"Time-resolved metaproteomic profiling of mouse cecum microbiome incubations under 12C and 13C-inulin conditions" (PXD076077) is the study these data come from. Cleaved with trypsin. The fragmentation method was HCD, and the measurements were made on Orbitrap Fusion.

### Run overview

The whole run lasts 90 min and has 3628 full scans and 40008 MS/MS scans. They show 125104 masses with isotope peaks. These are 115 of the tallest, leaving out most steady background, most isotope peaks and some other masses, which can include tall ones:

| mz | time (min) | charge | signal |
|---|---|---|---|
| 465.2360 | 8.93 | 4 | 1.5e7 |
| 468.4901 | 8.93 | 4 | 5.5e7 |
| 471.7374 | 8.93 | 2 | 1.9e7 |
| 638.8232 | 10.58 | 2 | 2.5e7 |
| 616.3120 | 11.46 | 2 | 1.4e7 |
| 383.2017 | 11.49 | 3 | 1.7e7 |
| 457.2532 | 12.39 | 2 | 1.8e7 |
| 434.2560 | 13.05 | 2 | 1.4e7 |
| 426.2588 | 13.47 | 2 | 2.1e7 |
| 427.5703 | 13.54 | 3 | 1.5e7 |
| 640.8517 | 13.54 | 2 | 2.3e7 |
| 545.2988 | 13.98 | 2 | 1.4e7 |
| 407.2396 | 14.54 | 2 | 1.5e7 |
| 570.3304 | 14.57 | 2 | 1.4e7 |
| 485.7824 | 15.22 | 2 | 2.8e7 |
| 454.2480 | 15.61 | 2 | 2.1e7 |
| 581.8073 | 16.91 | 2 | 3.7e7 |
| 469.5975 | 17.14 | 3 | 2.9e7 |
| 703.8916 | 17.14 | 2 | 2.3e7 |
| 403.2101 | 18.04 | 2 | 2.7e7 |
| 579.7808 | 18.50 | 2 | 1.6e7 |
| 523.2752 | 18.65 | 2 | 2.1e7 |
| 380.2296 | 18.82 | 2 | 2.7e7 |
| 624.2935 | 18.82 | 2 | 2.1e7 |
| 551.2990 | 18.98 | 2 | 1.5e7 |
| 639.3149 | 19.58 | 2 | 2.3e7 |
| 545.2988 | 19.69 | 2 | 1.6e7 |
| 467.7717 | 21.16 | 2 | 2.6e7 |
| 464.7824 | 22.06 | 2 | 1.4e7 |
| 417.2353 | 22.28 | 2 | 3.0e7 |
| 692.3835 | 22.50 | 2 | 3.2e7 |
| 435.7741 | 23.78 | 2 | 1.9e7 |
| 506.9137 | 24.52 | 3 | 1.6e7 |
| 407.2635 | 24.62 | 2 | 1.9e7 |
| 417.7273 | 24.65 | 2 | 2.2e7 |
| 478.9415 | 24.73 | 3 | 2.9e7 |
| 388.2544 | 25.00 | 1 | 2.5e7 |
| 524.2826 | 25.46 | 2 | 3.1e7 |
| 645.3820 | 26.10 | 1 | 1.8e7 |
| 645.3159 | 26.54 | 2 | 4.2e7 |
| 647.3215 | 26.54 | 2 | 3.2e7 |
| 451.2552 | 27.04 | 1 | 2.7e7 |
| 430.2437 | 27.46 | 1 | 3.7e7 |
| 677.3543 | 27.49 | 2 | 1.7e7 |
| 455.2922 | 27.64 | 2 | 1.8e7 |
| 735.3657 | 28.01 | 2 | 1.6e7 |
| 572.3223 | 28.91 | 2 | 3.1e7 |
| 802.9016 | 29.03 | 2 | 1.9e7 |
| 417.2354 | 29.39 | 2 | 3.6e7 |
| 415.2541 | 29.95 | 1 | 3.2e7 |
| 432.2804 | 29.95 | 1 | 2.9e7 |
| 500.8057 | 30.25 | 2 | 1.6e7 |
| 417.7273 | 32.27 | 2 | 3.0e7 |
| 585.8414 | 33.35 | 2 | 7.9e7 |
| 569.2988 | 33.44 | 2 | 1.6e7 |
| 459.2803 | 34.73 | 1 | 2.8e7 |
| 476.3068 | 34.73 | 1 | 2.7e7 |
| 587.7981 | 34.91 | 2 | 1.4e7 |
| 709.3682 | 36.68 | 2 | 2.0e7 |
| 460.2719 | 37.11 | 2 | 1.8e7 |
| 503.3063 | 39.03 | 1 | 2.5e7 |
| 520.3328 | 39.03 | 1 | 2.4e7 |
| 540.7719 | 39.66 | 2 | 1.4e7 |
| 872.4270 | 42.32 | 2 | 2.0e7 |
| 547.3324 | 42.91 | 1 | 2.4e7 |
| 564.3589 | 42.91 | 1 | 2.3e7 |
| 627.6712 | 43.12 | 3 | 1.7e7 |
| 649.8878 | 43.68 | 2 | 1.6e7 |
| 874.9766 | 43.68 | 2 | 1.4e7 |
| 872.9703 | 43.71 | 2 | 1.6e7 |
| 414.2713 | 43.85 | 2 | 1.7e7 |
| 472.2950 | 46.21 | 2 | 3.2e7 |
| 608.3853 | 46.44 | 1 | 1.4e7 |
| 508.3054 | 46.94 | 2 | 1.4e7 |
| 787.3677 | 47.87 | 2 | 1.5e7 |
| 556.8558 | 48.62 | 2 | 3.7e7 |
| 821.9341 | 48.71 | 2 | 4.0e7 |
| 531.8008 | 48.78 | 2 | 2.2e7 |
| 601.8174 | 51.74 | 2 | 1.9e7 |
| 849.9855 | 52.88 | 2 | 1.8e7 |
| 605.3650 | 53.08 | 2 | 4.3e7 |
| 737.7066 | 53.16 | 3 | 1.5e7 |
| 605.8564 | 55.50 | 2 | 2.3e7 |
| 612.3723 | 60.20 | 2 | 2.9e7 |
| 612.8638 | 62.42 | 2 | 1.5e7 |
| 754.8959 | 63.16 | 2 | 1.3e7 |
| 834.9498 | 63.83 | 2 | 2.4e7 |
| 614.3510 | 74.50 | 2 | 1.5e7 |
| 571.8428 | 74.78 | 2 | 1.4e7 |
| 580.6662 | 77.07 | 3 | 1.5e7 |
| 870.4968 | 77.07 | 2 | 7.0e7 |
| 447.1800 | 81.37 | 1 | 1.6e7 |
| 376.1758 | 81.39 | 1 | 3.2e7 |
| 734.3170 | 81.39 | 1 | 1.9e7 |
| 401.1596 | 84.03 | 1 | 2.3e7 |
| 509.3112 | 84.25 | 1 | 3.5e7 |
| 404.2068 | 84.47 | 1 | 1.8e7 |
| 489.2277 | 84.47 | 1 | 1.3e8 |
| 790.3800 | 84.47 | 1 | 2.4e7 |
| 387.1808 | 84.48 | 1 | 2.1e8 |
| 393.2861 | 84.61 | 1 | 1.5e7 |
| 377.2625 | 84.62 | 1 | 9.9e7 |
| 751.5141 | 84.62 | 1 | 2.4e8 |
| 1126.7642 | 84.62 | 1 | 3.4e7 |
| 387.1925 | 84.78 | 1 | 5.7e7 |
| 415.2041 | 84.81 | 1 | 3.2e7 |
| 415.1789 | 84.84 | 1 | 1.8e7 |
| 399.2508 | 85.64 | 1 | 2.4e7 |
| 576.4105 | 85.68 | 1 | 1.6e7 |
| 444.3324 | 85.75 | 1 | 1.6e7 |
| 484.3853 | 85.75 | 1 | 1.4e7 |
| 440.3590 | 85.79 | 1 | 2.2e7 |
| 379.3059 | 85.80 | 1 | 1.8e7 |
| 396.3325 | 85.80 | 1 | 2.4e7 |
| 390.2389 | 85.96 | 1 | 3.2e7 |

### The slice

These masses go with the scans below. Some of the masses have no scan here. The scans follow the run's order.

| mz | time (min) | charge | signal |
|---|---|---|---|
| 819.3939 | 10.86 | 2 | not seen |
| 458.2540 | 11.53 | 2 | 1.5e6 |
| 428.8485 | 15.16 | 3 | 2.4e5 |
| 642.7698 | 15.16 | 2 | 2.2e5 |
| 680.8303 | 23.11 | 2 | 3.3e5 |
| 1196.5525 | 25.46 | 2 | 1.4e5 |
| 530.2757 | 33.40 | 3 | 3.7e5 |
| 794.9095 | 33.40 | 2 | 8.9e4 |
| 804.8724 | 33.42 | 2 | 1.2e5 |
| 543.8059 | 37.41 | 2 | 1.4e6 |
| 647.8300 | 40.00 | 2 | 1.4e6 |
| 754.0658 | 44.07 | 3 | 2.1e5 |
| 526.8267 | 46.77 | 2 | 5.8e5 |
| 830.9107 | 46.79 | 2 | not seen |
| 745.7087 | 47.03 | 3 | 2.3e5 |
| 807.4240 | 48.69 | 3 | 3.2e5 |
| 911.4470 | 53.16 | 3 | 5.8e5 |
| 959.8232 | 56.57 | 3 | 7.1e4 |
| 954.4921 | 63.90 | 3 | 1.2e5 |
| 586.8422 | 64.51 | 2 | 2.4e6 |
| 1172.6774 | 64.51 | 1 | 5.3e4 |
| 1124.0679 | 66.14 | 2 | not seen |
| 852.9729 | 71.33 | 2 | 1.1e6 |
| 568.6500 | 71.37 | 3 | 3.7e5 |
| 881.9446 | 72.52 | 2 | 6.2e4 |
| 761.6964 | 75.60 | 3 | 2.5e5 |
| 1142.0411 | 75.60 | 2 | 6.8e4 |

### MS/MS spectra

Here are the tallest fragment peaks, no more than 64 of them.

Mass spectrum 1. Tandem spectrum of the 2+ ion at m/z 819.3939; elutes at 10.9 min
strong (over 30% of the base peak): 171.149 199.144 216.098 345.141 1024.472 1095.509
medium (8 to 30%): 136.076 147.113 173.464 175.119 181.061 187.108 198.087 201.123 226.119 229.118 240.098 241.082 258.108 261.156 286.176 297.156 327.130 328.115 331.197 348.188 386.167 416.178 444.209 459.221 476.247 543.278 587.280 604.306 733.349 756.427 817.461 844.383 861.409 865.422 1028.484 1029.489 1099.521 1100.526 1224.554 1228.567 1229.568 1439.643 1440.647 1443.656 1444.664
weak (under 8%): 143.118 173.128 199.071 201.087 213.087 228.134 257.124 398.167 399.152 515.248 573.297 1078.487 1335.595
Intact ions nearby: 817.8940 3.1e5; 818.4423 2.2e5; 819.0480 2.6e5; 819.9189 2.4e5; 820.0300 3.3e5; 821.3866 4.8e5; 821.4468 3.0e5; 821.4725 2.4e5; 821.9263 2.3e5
Labelled peaks: 147.113 [y1+], 261.156 [y2+], 348.188 [y3+], 476.247 [y4+], 604.306 [y5+], 733.349 [y6+], 861.409 [y7+], 1024.472 [y8+], 1095.509 [y9+], 1224.554 [y10+], 1439.643 [y12+], 199.144 [b2+], 286.176 [b3+], 543.278 [b5+], 459.221 [y4-NH3+], 587.280 [y5-NH3+], 844.383 [y7-NH3+], 1078.487 [y9-NH3+], 1335.595 [y11-NH3+], 171.149 [a2+], 187.108 [int(VS)], 198.087 [int(SQ-H2O)], 201.087 [int(EA)], 216.098 [int(SQ)], 240.098 [int(QE-H2O)], 257.124 [int(QQ)], 258.108 [int(QE)], 327.130 [int(SQE-H2O)], 345.141 [int(SQE)], 386.167 [int(QEQ)], 416.178 [int(SQEA)], 444.209 [int(VSQE)], 136.076 [Imm-Y], 1440.647 [y12+ isotope]
Best match: VVSQEAYQEQQSNK
Estimated probability: 99%
Other candidates: -

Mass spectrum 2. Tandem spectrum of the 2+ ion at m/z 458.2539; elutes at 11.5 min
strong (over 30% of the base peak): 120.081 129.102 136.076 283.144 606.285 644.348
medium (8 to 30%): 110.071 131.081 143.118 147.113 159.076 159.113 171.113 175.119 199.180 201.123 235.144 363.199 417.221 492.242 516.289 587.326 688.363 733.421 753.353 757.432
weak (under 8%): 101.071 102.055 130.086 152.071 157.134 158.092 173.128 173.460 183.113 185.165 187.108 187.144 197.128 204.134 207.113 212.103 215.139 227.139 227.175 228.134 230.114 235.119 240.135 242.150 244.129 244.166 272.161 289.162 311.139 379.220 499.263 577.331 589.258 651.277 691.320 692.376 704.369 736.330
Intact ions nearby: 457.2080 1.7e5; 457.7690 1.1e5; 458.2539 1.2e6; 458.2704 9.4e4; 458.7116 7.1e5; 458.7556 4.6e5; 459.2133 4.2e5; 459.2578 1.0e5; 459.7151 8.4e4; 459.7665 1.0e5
Labelled peaks: 175.119 [y1+], 289.162 [y3+], 516.289 [y6+], 587.326 [y7+], 215.139 [b2+], 158.092 [y1-NH3+], 499.263 [y6-NH3+], 197.128 [b2-H2O+], 187.144 [a2+]
Best match: TLNAGAVGGR
Estimated probability: 70%
Other candidates: TLGGNAVQR (prob. 10%)
More than one sequence is compatible with the scan.

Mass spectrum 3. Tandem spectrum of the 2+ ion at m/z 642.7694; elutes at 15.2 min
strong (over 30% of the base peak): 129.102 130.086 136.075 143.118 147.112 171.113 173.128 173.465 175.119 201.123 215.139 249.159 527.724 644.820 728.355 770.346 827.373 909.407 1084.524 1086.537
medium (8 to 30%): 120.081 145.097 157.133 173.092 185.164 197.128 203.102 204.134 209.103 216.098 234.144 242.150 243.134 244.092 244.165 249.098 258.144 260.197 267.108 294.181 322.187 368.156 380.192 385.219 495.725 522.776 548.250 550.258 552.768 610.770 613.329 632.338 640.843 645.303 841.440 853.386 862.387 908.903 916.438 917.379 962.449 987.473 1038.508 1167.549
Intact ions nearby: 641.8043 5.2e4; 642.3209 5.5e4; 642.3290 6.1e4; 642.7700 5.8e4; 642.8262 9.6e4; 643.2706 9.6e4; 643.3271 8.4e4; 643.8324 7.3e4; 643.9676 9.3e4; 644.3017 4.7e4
Labelled peaks: 175.119 [y1+], 770.346 [y6+], 917.379 [y7+], 527.724 [y8++], 368.156 [b3+], 853.386 [y7-CH4SO+], 495.725 [y8-CH4SO++], 203.102 [a2+], 610.770 [precursor-CH4SO++], 120.081 [Imm-F]
Best match: TEHM(+15.99)FFEGDR
Estimated probability: 90%
Other candidates: -

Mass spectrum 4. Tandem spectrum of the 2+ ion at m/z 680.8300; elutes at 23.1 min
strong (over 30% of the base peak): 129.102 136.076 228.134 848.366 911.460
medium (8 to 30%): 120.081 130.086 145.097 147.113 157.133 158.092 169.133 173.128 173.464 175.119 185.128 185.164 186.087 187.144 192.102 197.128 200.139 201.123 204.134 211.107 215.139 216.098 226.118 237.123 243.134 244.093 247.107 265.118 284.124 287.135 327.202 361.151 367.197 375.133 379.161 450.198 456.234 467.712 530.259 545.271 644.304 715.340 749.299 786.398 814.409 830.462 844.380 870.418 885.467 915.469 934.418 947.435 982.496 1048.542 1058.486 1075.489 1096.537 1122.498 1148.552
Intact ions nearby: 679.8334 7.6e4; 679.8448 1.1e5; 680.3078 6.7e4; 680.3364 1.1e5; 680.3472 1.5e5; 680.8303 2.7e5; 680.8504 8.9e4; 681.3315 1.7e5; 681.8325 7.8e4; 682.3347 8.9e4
Labelled peaks: 147.113 [y1+], 204.134 [y2+], 367.197 [y3+], 530.259 [y4+], 644.304 [y5+], 715.340 [y6+], 814.409 [y7+], 911.460 [y8+], 456.234 [y8++], 982.496 [y9+], 1096.537 [y10+], 265.118 [b2+], 379.161 [b3+], 450.198 [b4+], 129.102 [y1-H2O+], 130.086 [y1-NH3+], 247.107 [b2-H2O+], 361.151 [b3-H2O+], 237.123 [a2+], 287.135 [int(TNA)], 545.271 [int(PVANY)], 136.076 [Imm-Y]
Best match: YTNAPVANYYGK
Estimated probability: 99%
Other candidates: -

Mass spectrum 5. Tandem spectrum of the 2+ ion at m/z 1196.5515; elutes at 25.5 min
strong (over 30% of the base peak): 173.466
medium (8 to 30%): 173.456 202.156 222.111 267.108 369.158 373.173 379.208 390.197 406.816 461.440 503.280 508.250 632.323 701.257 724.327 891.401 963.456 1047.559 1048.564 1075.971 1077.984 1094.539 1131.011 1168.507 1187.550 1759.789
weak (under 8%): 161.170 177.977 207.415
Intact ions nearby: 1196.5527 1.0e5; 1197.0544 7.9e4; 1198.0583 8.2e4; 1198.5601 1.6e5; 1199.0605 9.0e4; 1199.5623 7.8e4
Labelled peaks: 390.197 [y3+], 503.280 [y4+], 632.323 [y5+], 891.401 [y8+], 1168.507 [y10+], 379.208 [b3+], 508.250 [b4+], 724.327 [b6+], 1094.539 [b9+], 373.173 [y3-NH3+], 963.456 [b8-H2O+], 267.108 [int(HE)]
Best match: IQHETDKEIENYSGDELQDK as its M+1 isotope
Estimated probability: 90%
Other candidates: -

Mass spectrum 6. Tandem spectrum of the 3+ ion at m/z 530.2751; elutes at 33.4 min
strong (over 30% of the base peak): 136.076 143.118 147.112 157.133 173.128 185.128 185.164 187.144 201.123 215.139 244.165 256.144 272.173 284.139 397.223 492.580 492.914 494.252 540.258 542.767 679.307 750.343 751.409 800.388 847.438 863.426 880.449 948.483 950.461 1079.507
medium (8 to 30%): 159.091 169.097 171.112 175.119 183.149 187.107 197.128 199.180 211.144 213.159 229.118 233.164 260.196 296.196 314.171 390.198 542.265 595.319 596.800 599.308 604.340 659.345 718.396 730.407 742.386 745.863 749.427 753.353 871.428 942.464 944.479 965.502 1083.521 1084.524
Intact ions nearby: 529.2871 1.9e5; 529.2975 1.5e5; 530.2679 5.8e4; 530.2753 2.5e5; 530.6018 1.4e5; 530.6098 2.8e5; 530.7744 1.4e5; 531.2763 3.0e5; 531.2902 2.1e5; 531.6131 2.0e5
Labelled peaks: 147.112 [y1+], 244.165 [y2+], 753.353 [y6+], 1079.507 [y10+], 540.258 [y10++], 596.800 [y11++], 492.580 [y13+++], 211.144 [b2+], 397.223 [b3+], 183.149 [a2+], 159.091 [Imm-W], 492.914 [y13+++ isotope]
Best match: IPWIPASAHEENPK
Estimated probability: 90%
Other candidates: -

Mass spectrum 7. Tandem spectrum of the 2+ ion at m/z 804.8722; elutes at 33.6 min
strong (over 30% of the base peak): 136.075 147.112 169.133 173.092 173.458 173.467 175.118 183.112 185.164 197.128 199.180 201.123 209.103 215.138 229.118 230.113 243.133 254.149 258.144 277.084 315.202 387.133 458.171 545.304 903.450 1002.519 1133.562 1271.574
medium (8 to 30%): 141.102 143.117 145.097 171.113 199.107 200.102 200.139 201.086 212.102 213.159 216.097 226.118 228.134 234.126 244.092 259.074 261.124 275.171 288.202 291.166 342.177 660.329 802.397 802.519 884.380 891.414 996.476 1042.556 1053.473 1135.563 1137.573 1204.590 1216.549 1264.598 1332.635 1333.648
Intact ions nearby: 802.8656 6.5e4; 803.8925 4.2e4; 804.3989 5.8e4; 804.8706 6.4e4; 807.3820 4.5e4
Labelled peaks: 175.118 [y1+], 288.202 [y2+], 545.304 [y4+], 660.329 [y5+], 802.397 [y7+], 903.450 [y8+], 1002.519 [y9+], 1133.562 [y10+], 1204.590 [y11+], 277.084 [b2+], 259.074 [b2-H2O+], 387.133 [b3-H2O+], 458.171 [b4-H2O+]
Best match: EM(+15.99)QAMVTAADQELR
Estimated probability: 99%
Other candidates: -

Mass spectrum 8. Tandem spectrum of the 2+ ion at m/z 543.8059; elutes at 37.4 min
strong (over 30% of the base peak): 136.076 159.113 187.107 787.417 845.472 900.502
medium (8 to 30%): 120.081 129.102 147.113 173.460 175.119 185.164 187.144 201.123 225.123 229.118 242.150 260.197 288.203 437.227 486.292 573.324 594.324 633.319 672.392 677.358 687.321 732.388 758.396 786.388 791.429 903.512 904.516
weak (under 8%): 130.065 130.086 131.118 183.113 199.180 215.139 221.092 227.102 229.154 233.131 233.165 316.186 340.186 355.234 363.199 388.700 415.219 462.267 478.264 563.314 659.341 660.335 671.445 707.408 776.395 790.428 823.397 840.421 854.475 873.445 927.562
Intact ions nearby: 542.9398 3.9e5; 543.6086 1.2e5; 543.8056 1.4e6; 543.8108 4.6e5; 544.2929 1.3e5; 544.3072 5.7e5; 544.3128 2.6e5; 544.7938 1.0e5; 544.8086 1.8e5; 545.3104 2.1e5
Labelled peaks: 147.113 [y1+], 260.197 [y2+], 486.292 [y4+], 573.324 [y5+], 672.392 [y6+], 787.417 [y7+], 900.502 [y8+], 187.107 [b2+], 415.219 [b4+], 129.102 [y1-H2O+], 130.086 [y1-NH3+], 159.113 [a2+], 340.186 [int(PEL)]
Best match: SVIDVSPELK
Estimated probability: 99%
Other candidates: -

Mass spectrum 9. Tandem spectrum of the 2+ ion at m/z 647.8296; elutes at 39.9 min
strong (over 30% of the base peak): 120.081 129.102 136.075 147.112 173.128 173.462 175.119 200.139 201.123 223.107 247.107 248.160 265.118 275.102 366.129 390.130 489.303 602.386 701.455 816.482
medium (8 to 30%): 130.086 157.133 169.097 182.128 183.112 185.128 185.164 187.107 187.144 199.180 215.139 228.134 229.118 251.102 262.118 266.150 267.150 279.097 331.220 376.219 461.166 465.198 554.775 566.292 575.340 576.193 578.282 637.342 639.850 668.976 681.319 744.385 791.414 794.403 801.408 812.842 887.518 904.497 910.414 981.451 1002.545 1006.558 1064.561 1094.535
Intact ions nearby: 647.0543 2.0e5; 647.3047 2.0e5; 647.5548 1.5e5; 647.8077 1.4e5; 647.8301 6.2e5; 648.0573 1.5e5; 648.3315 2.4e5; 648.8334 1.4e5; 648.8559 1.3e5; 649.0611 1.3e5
Labelled peaks: 147.112 [y1+], 248.160 [y2+], 376.219 [y3+], 489.303 [y4+], 602.386 [y5+], 701.455 [y6+], 816.482 [y7+], 887.518 [y8+], 1002.545 [y9+], 129.102 [y1-H2O+], 130.086 [y1-NH3+], 275.102 [b2-H2O+], 390.130 [b3-H2O+], 461.166 [b4-H2O+], 576.193 [b5-H2O+], 265.118 [a2+], 136.075 [Imm-Y]
Best match: EYDADVILQTK
Estimated probability: 99%
Other candidates: -

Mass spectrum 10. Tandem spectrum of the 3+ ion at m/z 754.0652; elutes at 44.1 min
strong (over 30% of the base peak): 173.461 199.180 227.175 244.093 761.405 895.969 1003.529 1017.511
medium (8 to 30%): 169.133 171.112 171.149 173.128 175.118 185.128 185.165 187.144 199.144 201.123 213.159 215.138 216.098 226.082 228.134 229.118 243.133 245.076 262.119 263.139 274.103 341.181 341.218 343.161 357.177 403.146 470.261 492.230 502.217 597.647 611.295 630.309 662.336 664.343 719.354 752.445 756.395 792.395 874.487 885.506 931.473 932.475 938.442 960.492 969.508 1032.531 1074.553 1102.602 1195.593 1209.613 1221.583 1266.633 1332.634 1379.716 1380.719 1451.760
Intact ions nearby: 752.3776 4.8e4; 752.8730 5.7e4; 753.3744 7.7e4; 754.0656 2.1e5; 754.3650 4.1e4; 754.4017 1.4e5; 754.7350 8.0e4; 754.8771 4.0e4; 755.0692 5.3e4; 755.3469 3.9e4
Labelled peaks: 1032.531 [y9+], 1195.593 [y10+], 1266.633 [y11+], 1379.716 [y12+], 761.405 [y14++], 895.969 [y17++], 960.492 [y18++], 1017.511 [y19++], 227.175 [b2+], 341.218 [b3+], 470.261 [b4+], 199.180 [a2+], 341.181 [int(PTAA)], 357.177 [int(INE)], 1380.719 [y12+ isotope]
Best match: IINEPTAAALAYGVD(+14.02)KEQSQK
Estimated probability: 20%
Other candidates: IINEPTAAALAYGVDKE(+14.02)QSQK (prob. 15%)
The doubt is over which residue is modified.

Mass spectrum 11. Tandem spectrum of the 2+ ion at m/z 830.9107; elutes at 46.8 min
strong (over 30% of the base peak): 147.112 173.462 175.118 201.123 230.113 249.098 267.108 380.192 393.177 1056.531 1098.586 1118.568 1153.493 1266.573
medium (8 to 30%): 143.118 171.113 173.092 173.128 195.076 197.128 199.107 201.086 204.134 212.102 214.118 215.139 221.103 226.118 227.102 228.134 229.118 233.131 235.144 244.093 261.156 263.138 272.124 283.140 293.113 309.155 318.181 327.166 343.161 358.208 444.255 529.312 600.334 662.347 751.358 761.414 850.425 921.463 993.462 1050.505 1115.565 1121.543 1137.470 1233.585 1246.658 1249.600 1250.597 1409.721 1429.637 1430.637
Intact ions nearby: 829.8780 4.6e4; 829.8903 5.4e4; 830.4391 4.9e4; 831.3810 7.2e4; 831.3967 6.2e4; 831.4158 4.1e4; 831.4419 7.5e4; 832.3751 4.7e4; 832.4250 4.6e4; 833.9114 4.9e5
Labelled peaks: 175.118 [y1+], 751.358 [y6+], 850.425 [y7+], 921.463 [y8+], 1050.505 [y9+], 1121.543 [y10+], 1249.600 [y11+], 214.118 [b2+], 1250.597 [y11+ isotope]
Best match: VNPTQAEAVTMAC(+57.02)LR
Estimated probability: 90%
Other candidates: -

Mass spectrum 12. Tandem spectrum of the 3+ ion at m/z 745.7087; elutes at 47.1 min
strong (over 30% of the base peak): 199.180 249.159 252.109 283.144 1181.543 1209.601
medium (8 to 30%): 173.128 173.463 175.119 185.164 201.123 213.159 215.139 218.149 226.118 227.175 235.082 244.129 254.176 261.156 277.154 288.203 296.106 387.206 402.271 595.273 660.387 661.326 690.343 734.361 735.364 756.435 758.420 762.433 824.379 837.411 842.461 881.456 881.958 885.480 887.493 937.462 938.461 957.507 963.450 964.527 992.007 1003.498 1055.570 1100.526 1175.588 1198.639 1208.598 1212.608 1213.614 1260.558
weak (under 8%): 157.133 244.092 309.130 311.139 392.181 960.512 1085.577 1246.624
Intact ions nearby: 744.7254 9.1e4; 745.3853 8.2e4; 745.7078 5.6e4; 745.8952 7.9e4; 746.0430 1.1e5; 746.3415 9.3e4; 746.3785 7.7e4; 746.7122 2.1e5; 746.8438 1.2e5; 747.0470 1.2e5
Labelled peaks: 218.149 [y2+], 402.271 [y4+], 842.461 [y8+], 1085.577 [y10+], 881.958 [y17++], 992.007 [y19++], 252.109 [b2+], 309.130 [b3+], 201.123 [y2-NH3+], 235.082 [b2-NH3+]
Best match: NHGYSVSGFSIDKPEVDALAK as its M+1 isotope
Estimated probability: 90%
Other candidates: -

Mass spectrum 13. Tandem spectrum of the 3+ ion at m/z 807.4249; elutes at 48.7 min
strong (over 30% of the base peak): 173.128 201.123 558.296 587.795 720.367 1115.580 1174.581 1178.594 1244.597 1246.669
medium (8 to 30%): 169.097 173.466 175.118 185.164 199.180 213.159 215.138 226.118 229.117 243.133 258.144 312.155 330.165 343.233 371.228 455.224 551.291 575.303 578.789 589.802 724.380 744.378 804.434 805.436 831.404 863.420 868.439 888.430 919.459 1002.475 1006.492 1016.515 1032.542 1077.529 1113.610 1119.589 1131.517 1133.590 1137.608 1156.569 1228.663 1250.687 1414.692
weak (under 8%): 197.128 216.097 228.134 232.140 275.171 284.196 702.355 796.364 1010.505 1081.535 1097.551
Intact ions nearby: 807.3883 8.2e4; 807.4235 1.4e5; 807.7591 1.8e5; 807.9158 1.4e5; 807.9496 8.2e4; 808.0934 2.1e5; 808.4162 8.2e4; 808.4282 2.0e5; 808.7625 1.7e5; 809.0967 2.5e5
Labelled peaks: 720.367 [y6+], 1006.492 [y9+], 1077.529 [y10+], 1174.581 [y11+], 587.795 [y11++], 551.291 [b5+], 804.434 [b8+], 919.459 [b9+], 1032.542 [b10+], 1133.590 [b11+], 1246.669 [b12+], 702.355 [y6-H2O+], 831.404 [y7-NH3+], 1156.569 [y11-H2O+], 578.789 [y11-H2O++], 1115.580 [b11-H2O+], 558.296 [b11-H2O++], 1228.663 [b12-H2O+], 169.097 [int(PA)], 173.128 [int(TV-CO)], 197.128 [int(PV)], 201.123 [int(TV)], 215.138 [int(LT)], 216.097 [int(NT)], 226.118 [int(QP)], 229.117 [int(DL)], 312.155 [int(PVD)], 330.165 [int(DLT)], 455.224 [int(PAGTQ)]
Best match: VNTVHGPVDLTIPAGTQPNTNFK
Estimated probability: 90%
Other candidates: -

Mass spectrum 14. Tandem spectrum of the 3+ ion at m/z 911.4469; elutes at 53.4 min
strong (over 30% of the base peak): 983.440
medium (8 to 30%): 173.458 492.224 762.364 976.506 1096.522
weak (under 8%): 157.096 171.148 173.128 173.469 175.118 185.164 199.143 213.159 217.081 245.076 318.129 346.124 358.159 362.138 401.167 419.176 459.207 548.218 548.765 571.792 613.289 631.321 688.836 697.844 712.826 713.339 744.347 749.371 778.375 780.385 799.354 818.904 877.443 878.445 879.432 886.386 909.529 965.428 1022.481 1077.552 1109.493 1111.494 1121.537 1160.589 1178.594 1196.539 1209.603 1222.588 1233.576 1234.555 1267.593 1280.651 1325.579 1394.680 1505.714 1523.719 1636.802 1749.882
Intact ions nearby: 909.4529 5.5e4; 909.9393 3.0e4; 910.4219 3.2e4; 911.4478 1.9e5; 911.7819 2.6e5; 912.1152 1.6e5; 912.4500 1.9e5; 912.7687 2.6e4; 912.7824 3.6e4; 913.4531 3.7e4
Labelled peaks: 175.118 [y1+], 613.289 [y5+], 799.354 [y7+], 886.386 [y8+], 983.440 [y9+], 492.224 [y9++], 1096.522 [y10+], 548.765 [y10++], 1209.603 [y11+], 1267.593 [y23++], 199.143 [b2+], 780.385 [b7+], 877.443 [b8+], 976.506 [b9+], 1077.552 [b10+], 1178.594 [b11+], 1394.680 [b13+], 697.844 [b13++], 1523.719 [b14+], 762.364 [b14++], 1636.802 [b15+], 818.904 [b15++], 1749.882 [b16+], 965.428 [y9-H2O+], 1160.589 [b11-H2O+], 631.321 [b12-H2O++], 688.836 [b13-H2O++], 1505.714 [b14-H2O+], 171.148 [a2+], 217.081 [int(SE)], 245.076 [int(DE)], 318.129 [int(TTD)], 346.124 [int(TDE)], 358.159 [int(DEL)], 419.176 [int(TTTD)], 459.207 [int(TDEL)], 878.445 [b8+ isotope]
Best match: VVSEIHDPVTTTDELIPSGETSSYR
Estimated probability: 99%
Other candidates: -

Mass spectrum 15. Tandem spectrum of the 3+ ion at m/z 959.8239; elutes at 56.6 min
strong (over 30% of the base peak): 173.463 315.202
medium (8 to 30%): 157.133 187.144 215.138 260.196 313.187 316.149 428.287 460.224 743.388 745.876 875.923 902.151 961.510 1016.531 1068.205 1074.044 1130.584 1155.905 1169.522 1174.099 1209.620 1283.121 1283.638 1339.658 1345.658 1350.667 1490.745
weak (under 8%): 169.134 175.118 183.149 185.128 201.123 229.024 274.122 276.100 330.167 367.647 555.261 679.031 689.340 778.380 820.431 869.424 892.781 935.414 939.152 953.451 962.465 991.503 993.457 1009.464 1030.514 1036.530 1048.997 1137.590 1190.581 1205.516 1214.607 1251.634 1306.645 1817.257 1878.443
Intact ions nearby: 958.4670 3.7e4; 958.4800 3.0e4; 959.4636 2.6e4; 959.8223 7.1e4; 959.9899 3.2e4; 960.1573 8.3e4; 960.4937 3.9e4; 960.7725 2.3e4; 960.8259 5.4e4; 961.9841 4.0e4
Labelled peaks: 315.202 [y3+], 428.287 [y4+], 1137.590 [y10+], 1016.531 [y18++], 1074.044 [y19++], 1130.584 [y20++], 1174.099 [y21++], 1209.620 [y22++], 185.128 [b2+], 313.187 [b3+], 460.224 [b4+], 201.123 [y2-NH3+], 157.133 [a2+], 316.149 [int(SID)]
Best match: ALQM(+15.99)ASIDSQRPQQAVFNYGIDLPAK
Estimated probability: 90%
Other candidates: -

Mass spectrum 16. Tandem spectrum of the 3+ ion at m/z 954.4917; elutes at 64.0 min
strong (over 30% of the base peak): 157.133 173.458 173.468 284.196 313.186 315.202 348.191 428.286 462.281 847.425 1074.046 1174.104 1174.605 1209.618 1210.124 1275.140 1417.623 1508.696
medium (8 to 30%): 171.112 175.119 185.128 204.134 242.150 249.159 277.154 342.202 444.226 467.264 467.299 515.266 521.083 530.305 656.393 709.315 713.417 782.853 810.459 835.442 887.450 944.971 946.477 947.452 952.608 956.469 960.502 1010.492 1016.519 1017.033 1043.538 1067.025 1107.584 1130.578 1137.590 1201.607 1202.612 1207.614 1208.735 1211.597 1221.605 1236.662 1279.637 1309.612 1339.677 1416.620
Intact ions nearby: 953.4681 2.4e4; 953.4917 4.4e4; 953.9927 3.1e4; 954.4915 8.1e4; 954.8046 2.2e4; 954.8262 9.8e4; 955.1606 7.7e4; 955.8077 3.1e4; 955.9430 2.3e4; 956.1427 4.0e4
Relative to scan 15, this peptide measures about 16.00 Da lighter. Recurring here: scan 15's b3+, y3+, y4+, y10+, y19++, y20++, y21++ and y22++. Shifted by that mass: that scan's b4+ to 444.226.
Labelled peaks: 315.202 [y3+], 428.286 [y4+], 656.393 [y6+], 713.417 [y7+], 1137.590 [y10+], 1236.662 [y11+], 1074.046 [y19++], 1130.578 [y20++], 1174.104 [y21++], 1209.618 [y22++], 1275.140 [y23++], 185.128 [b2+], 313.186 [b3+], 444.226 [b4+], 515.266 [b5+], 1201.607 [b11+], 157.133 [a2+], 342.202 [int(IDL)], 1174.605 [y21++ isotope], 1202.612 [b11+ isotope], 1210.124 [y22++ isotope]
Best match: ALQMASIDSQRPQQAVFNYGIDLPAK
Estimated probability: 99%
Other candidates: -

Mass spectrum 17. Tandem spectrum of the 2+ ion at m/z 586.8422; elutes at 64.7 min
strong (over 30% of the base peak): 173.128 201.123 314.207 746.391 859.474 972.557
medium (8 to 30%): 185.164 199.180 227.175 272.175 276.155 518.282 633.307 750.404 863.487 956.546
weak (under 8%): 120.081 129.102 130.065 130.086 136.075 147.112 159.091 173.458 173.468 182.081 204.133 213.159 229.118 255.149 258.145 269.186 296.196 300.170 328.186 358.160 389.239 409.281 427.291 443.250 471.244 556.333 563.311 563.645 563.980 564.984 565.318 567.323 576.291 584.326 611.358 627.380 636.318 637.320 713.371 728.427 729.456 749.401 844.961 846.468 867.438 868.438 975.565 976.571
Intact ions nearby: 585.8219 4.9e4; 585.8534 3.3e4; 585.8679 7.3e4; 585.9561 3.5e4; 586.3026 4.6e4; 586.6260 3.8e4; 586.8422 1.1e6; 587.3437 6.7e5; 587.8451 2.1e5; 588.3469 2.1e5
Labelled peaks: 147.112 [y1+], 276.155 [y2+], 389.239 [y3+], 518.282 [y4+], 633.307 [y5+], 746.391 [y6+], 859.474 [y7+], 972.557 [y8+], 201.123 [b2+], 314.207 [b3+], 427.291 [b4+], 129.102 [y1-H2O+], 130.086 [y1-NH3+], 258.145 [y2-H2O+], 296.196 [b3-H2O+], 409.281 [b4-H2O+], 173.128 [a2+], 199.180 [int(LI-CO)], 227.175 [int(LI)], 229.118 [int(LD)], 358.160 [int(LDE)], 471.244 [int(LLDE)]
Best match: SLILLDEIEK
Estimated probability: 99%
Other candidates: -

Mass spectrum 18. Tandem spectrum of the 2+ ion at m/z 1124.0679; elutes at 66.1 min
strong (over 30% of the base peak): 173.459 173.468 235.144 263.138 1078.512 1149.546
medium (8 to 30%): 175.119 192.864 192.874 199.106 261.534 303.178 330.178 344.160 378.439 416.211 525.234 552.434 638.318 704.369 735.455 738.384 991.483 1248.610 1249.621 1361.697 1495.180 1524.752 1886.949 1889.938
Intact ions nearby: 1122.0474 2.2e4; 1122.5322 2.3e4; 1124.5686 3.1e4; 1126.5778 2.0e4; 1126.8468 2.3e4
Labelled peaks: 175.119 [y1+], 303.178 [y2+], 704.369 [y6+], 991.483 [y9+], 1078.512 [y10+], 1149.546 [y11+], 1248.610 [y12+], 1361.697 [y13+], 1524.752 [y14+], 263.138 [b2+], 235.144 [a2+], 199.106 [int(PT)], 525.234 [int(PTYY)], 638.318 [int(PTYYI)], 1249.621 [y12+ isotope]
Best match: YVVPTYYIVASSEASSNLQR
Estimated probability: 99%
Other candidates: -

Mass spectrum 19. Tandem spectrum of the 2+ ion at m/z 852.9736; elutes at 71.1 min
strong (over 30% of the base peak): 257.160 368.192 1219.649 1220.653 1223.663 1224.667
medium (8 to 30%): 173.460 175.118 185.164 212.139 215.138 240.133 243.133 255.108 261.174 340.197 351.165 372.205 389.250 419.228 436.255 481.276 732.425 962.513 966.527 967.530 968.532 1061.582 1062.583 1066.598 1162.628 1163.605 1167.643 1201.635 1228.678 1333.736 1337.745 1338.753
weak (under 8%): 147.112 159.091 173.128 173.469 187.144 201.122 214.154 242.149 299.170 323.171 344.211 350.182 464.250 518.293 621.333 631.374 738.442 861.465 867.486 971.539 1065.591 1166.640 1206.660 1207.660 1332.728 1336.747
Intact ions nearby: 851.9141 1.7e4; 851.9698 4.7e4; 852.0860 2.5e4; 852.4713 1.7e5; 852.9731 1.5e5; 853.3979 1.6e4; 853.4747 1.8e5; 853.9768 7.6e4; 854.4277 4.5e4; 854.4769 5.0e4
Labelled peaks: 175.118 [y1+], 389.250 [y3+], 518.293 [y4+], 631.374 [y5+], 732.425 [y6+], 861.465 [y7+], 962.513 [y8+], 1166.640 [b11-H2O+], 1167.643 [b11-H2O+ isotope]
Best match: LNQIGTITETLETIR as its M+3 isotope
Estimated probability: 55%
Other candidates: LN(+0.98)QIGTITETLETIR as its M+2 isotope (prob. 25%)
A deamidated peptide is hard to tell from a heavier isotope of the unmodified one.

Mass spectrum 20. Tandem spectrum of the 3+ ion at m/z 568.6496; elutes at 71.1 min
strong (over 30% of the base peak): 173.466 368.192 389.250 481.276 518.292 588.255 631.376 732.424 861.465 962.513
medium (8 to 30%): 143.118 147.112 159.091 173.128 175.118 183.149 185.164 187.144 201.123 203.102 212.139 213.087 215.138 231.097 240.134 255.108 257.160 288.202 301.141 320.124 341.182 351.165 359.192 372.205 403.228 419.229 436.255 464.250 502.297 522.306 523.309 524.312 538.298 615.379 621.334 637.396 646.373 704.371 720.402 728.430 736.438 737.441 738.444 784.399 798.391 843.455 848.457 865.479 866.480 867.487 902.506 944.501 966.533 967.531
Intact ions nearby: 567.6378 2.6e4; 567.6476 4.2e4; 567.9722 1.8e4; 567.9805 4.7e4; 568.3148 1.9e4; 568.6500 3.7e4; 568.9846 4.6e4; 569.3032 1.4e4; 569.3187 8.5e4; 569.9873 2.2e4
Labelled peaks: 175.118 [y1+], 288.202 [y2+], 389.250 [y3+], 518.292 [y4+], 631.376 [y5+], 732.424 [y6+], 861.465 [y7+], 962.513 [y8+], 538.298 [y9++], 843.455 [y7-H2O+], 944.501 [y8-H2O+], 201.123 [a2+]
Best match: LN(+0.98)QIGTITETLETIR as its M+1 isotope
Estimated probability: 60%
Other candidates: LNQIGTITETLETIR as its M+2 isotope (prob. 25%)
A deamidated peptide is hard to tell from a heavier isotope of the unmodified one.

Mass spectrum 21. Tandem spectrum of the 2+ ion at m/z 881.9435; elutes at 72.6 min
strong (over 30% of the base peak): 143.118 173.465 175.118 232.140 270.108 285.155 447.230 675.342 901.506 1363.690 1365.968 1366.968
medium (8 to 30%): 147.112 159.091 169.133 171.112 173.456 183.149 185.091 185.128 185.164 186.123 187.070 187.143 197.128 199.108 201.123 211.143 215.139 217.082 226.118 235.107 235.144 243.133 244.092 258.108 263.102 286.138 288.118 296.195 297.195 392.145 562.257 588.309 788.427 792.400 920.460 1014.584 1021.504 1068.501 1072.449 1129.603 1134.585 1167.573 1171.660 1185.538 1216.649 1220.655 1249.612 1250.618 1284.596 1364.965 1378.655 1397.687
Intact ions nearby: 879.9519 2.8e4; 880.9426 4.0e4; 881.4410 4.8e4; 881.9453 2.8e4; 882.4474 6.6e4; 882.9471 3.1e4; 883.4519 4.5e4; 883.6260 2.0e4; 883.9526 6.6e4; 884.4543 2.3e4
Labelled peaks: 175.118 [y1+], 447.230 [y4+], 562.257 [y5+], 675.342 [y6+], 788.427 [y7+], 901.506 [y8+], 1014.584 [y9+], 1216.649 [y11+], 258.108 [b3+], 270.108 [int(ADT-H2O)], 288.118 [int(ADT)], 159.091 [Imm-W]
Best match: AADTWSDLLIIDQGSR as its M+2 isotope
Estimated probability: 99%
Other candidates: -

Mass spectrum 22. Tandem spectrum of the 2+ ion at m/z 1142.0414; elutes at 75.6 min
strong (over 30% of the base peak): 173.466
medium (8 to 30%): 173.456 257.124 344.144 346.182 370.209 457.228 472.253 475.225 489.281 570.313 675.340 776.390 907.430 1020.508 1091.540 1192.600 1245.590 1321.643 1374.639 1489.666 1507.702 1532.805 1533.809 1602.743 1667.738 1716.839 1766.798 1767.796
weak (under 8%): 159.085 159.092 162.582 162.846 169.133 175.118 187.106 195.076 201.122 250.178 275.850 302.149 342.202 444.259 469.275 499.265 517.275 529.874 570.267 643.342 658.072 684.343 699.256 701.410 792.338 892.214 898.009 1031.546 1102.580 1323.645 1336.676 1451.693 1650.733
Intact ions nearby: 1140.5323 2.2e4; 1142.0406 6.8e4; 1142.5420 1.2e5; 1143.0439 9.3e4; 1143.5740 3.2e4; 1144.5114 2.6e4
Labelled peaks: 175.118 [y1+], 346.182 [y3+], 475.225 [y4+], 675.340 [y6+], 907.430 [y8+], 1020.508 [y9+], 1091.540 [y10+], 1192.600 [y11+], 1321.643 [y12+], 1667.738 [y15+], 1766.798 [y16+], 370.209 [b5+], 517.275 [b6+], 1507.702 [b15+], 1650.733 [y15-NH3+], 499.265 [b6-H2O+], 1489.666 [b15-H2O+], 489.281 [a6+], 257.124 [int(GAGA)], 1767.796 [y16+ isotope]
Best match: LGAGAFVC(+57.02)GEETALMTSIEGNR
Estimated probability: 99%
Other candidates: -

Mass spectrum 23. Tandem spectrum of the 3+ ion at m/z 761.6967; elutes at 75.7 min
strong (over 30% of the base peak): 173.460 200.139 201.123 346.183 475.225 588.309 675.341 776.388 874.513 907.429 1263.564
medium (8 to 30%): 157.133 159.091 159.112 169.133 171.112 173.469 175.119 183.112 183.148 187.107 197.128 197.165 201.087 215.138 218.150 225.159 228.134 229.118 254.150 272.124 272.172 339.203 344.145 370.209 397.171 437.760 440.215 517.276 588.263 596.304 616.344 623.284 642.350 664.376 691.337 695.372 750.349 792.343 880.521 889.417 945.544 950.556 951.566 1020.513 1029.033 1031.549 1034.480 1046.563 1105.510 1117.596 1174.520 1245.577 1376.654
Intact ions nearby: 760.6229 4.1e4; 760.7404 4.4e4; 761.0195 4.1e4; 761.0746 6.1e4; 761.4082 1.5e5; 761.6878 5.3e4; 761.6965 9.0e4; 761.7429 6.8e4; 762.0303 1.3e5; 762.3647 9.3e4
The same neutral mass as scan 22, at another charge and at about the same time. The peaks in common include scan 22's b5+, b6+, y1+, y3+, y4+, y6+, y8+ and y9+.
Labelled peaks: 175.119 [y1+], 346.183 [y3+], 475.225 [y4+], 588.309 [y5+], 675.341 [y6+], 907.429 [y8+], 1020.513 [y9+], 171.112 [b2+], 370.209 [b5+], 517.276 [b6+], 616.344 [b7+], 1263.564 [b13+], 1376.654 [b14+], 889.417 [y8-H2O+], 1174.520 [b12-H2O+]
Best match: LGAGAFVC(+57.02)GEETALMTSIEGNR
Estimated probability: 99%
Other candidates: -

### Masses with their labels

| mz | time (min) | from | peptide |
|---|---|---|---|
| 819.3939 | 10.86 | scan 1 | VVSQEAYQEQQSNK |
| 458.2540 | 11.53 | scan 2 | TLNAGAVGGR (uncertain) |
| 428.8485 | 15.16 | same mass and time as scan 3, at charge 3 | TEHM(+15.99)FFEGDR |
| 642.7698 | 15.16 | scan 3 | TEHM(+15.99)FFEGDR |
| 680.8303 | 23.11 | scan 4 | YTNAPVANYYGK |
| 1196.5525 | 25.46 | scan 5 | IQHETDKEIENYSGDELQDK as its M+1 isotope |
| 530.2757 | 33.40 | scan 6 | IPWIPASAHEENPK |
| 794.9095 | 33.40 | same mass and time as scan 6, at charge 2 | IPWIPASAHEENPK |
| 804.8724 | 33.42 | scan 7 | EM(+15.99)QAMVTAADQELR |
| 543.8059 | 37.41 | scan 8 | SVIDVSPELK |
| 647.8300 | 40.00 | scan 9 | EYDADVILQTK |
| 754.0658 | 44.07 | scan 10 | IINEPTAAALAYGVD(+14.02)KEQSQK (only a guess) |
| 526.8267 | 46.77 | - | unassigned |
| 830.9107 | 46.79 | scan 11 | VNPTQAEAVTMAC(+57.02)LR |
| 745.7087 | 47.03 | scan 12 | NHGYSVSGFSIDKPEVDALAK as its M+1 isotope |
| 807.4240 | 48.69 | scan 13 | VNTVHGPVDLTIPAGTQPNTNFK |
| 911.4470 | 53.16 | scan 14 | VVSEIHDPVTTTDELIPSGETSSYR |
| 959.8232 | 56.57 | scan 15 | ALQM(+15.99)ASIDSQRPQQAVFNYGIDLPAK |
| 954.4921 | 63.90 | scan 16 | ALQMASIDSQRPQQAVFNYGIDLPAK |
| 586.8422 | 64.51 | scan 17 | SLILLDEIEK |
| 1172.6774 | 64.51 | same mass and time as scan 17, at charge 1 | SLILLDEIEK |
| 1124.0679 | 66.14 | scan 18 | YVVPTYYIVASSEASSNLQR |
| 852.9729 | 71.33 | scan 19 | LNQIGTITETLETIR as its M+3 isotope (uncertain) |
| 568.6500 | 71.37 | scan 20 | LN(+0.98)QIGTITETLETIR as its M+1 isotope (uncertain) |
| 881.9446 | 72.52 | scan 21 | AADTWSDLLIIDQGSR as its M+2 isotope |
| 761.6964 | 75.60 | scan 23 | LGAGAFVC(+57.02)GEETALMTSIEGNR |
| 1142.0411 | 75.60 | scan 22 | LGAGAFVC(+57.02)GEETALMTSIEGNR |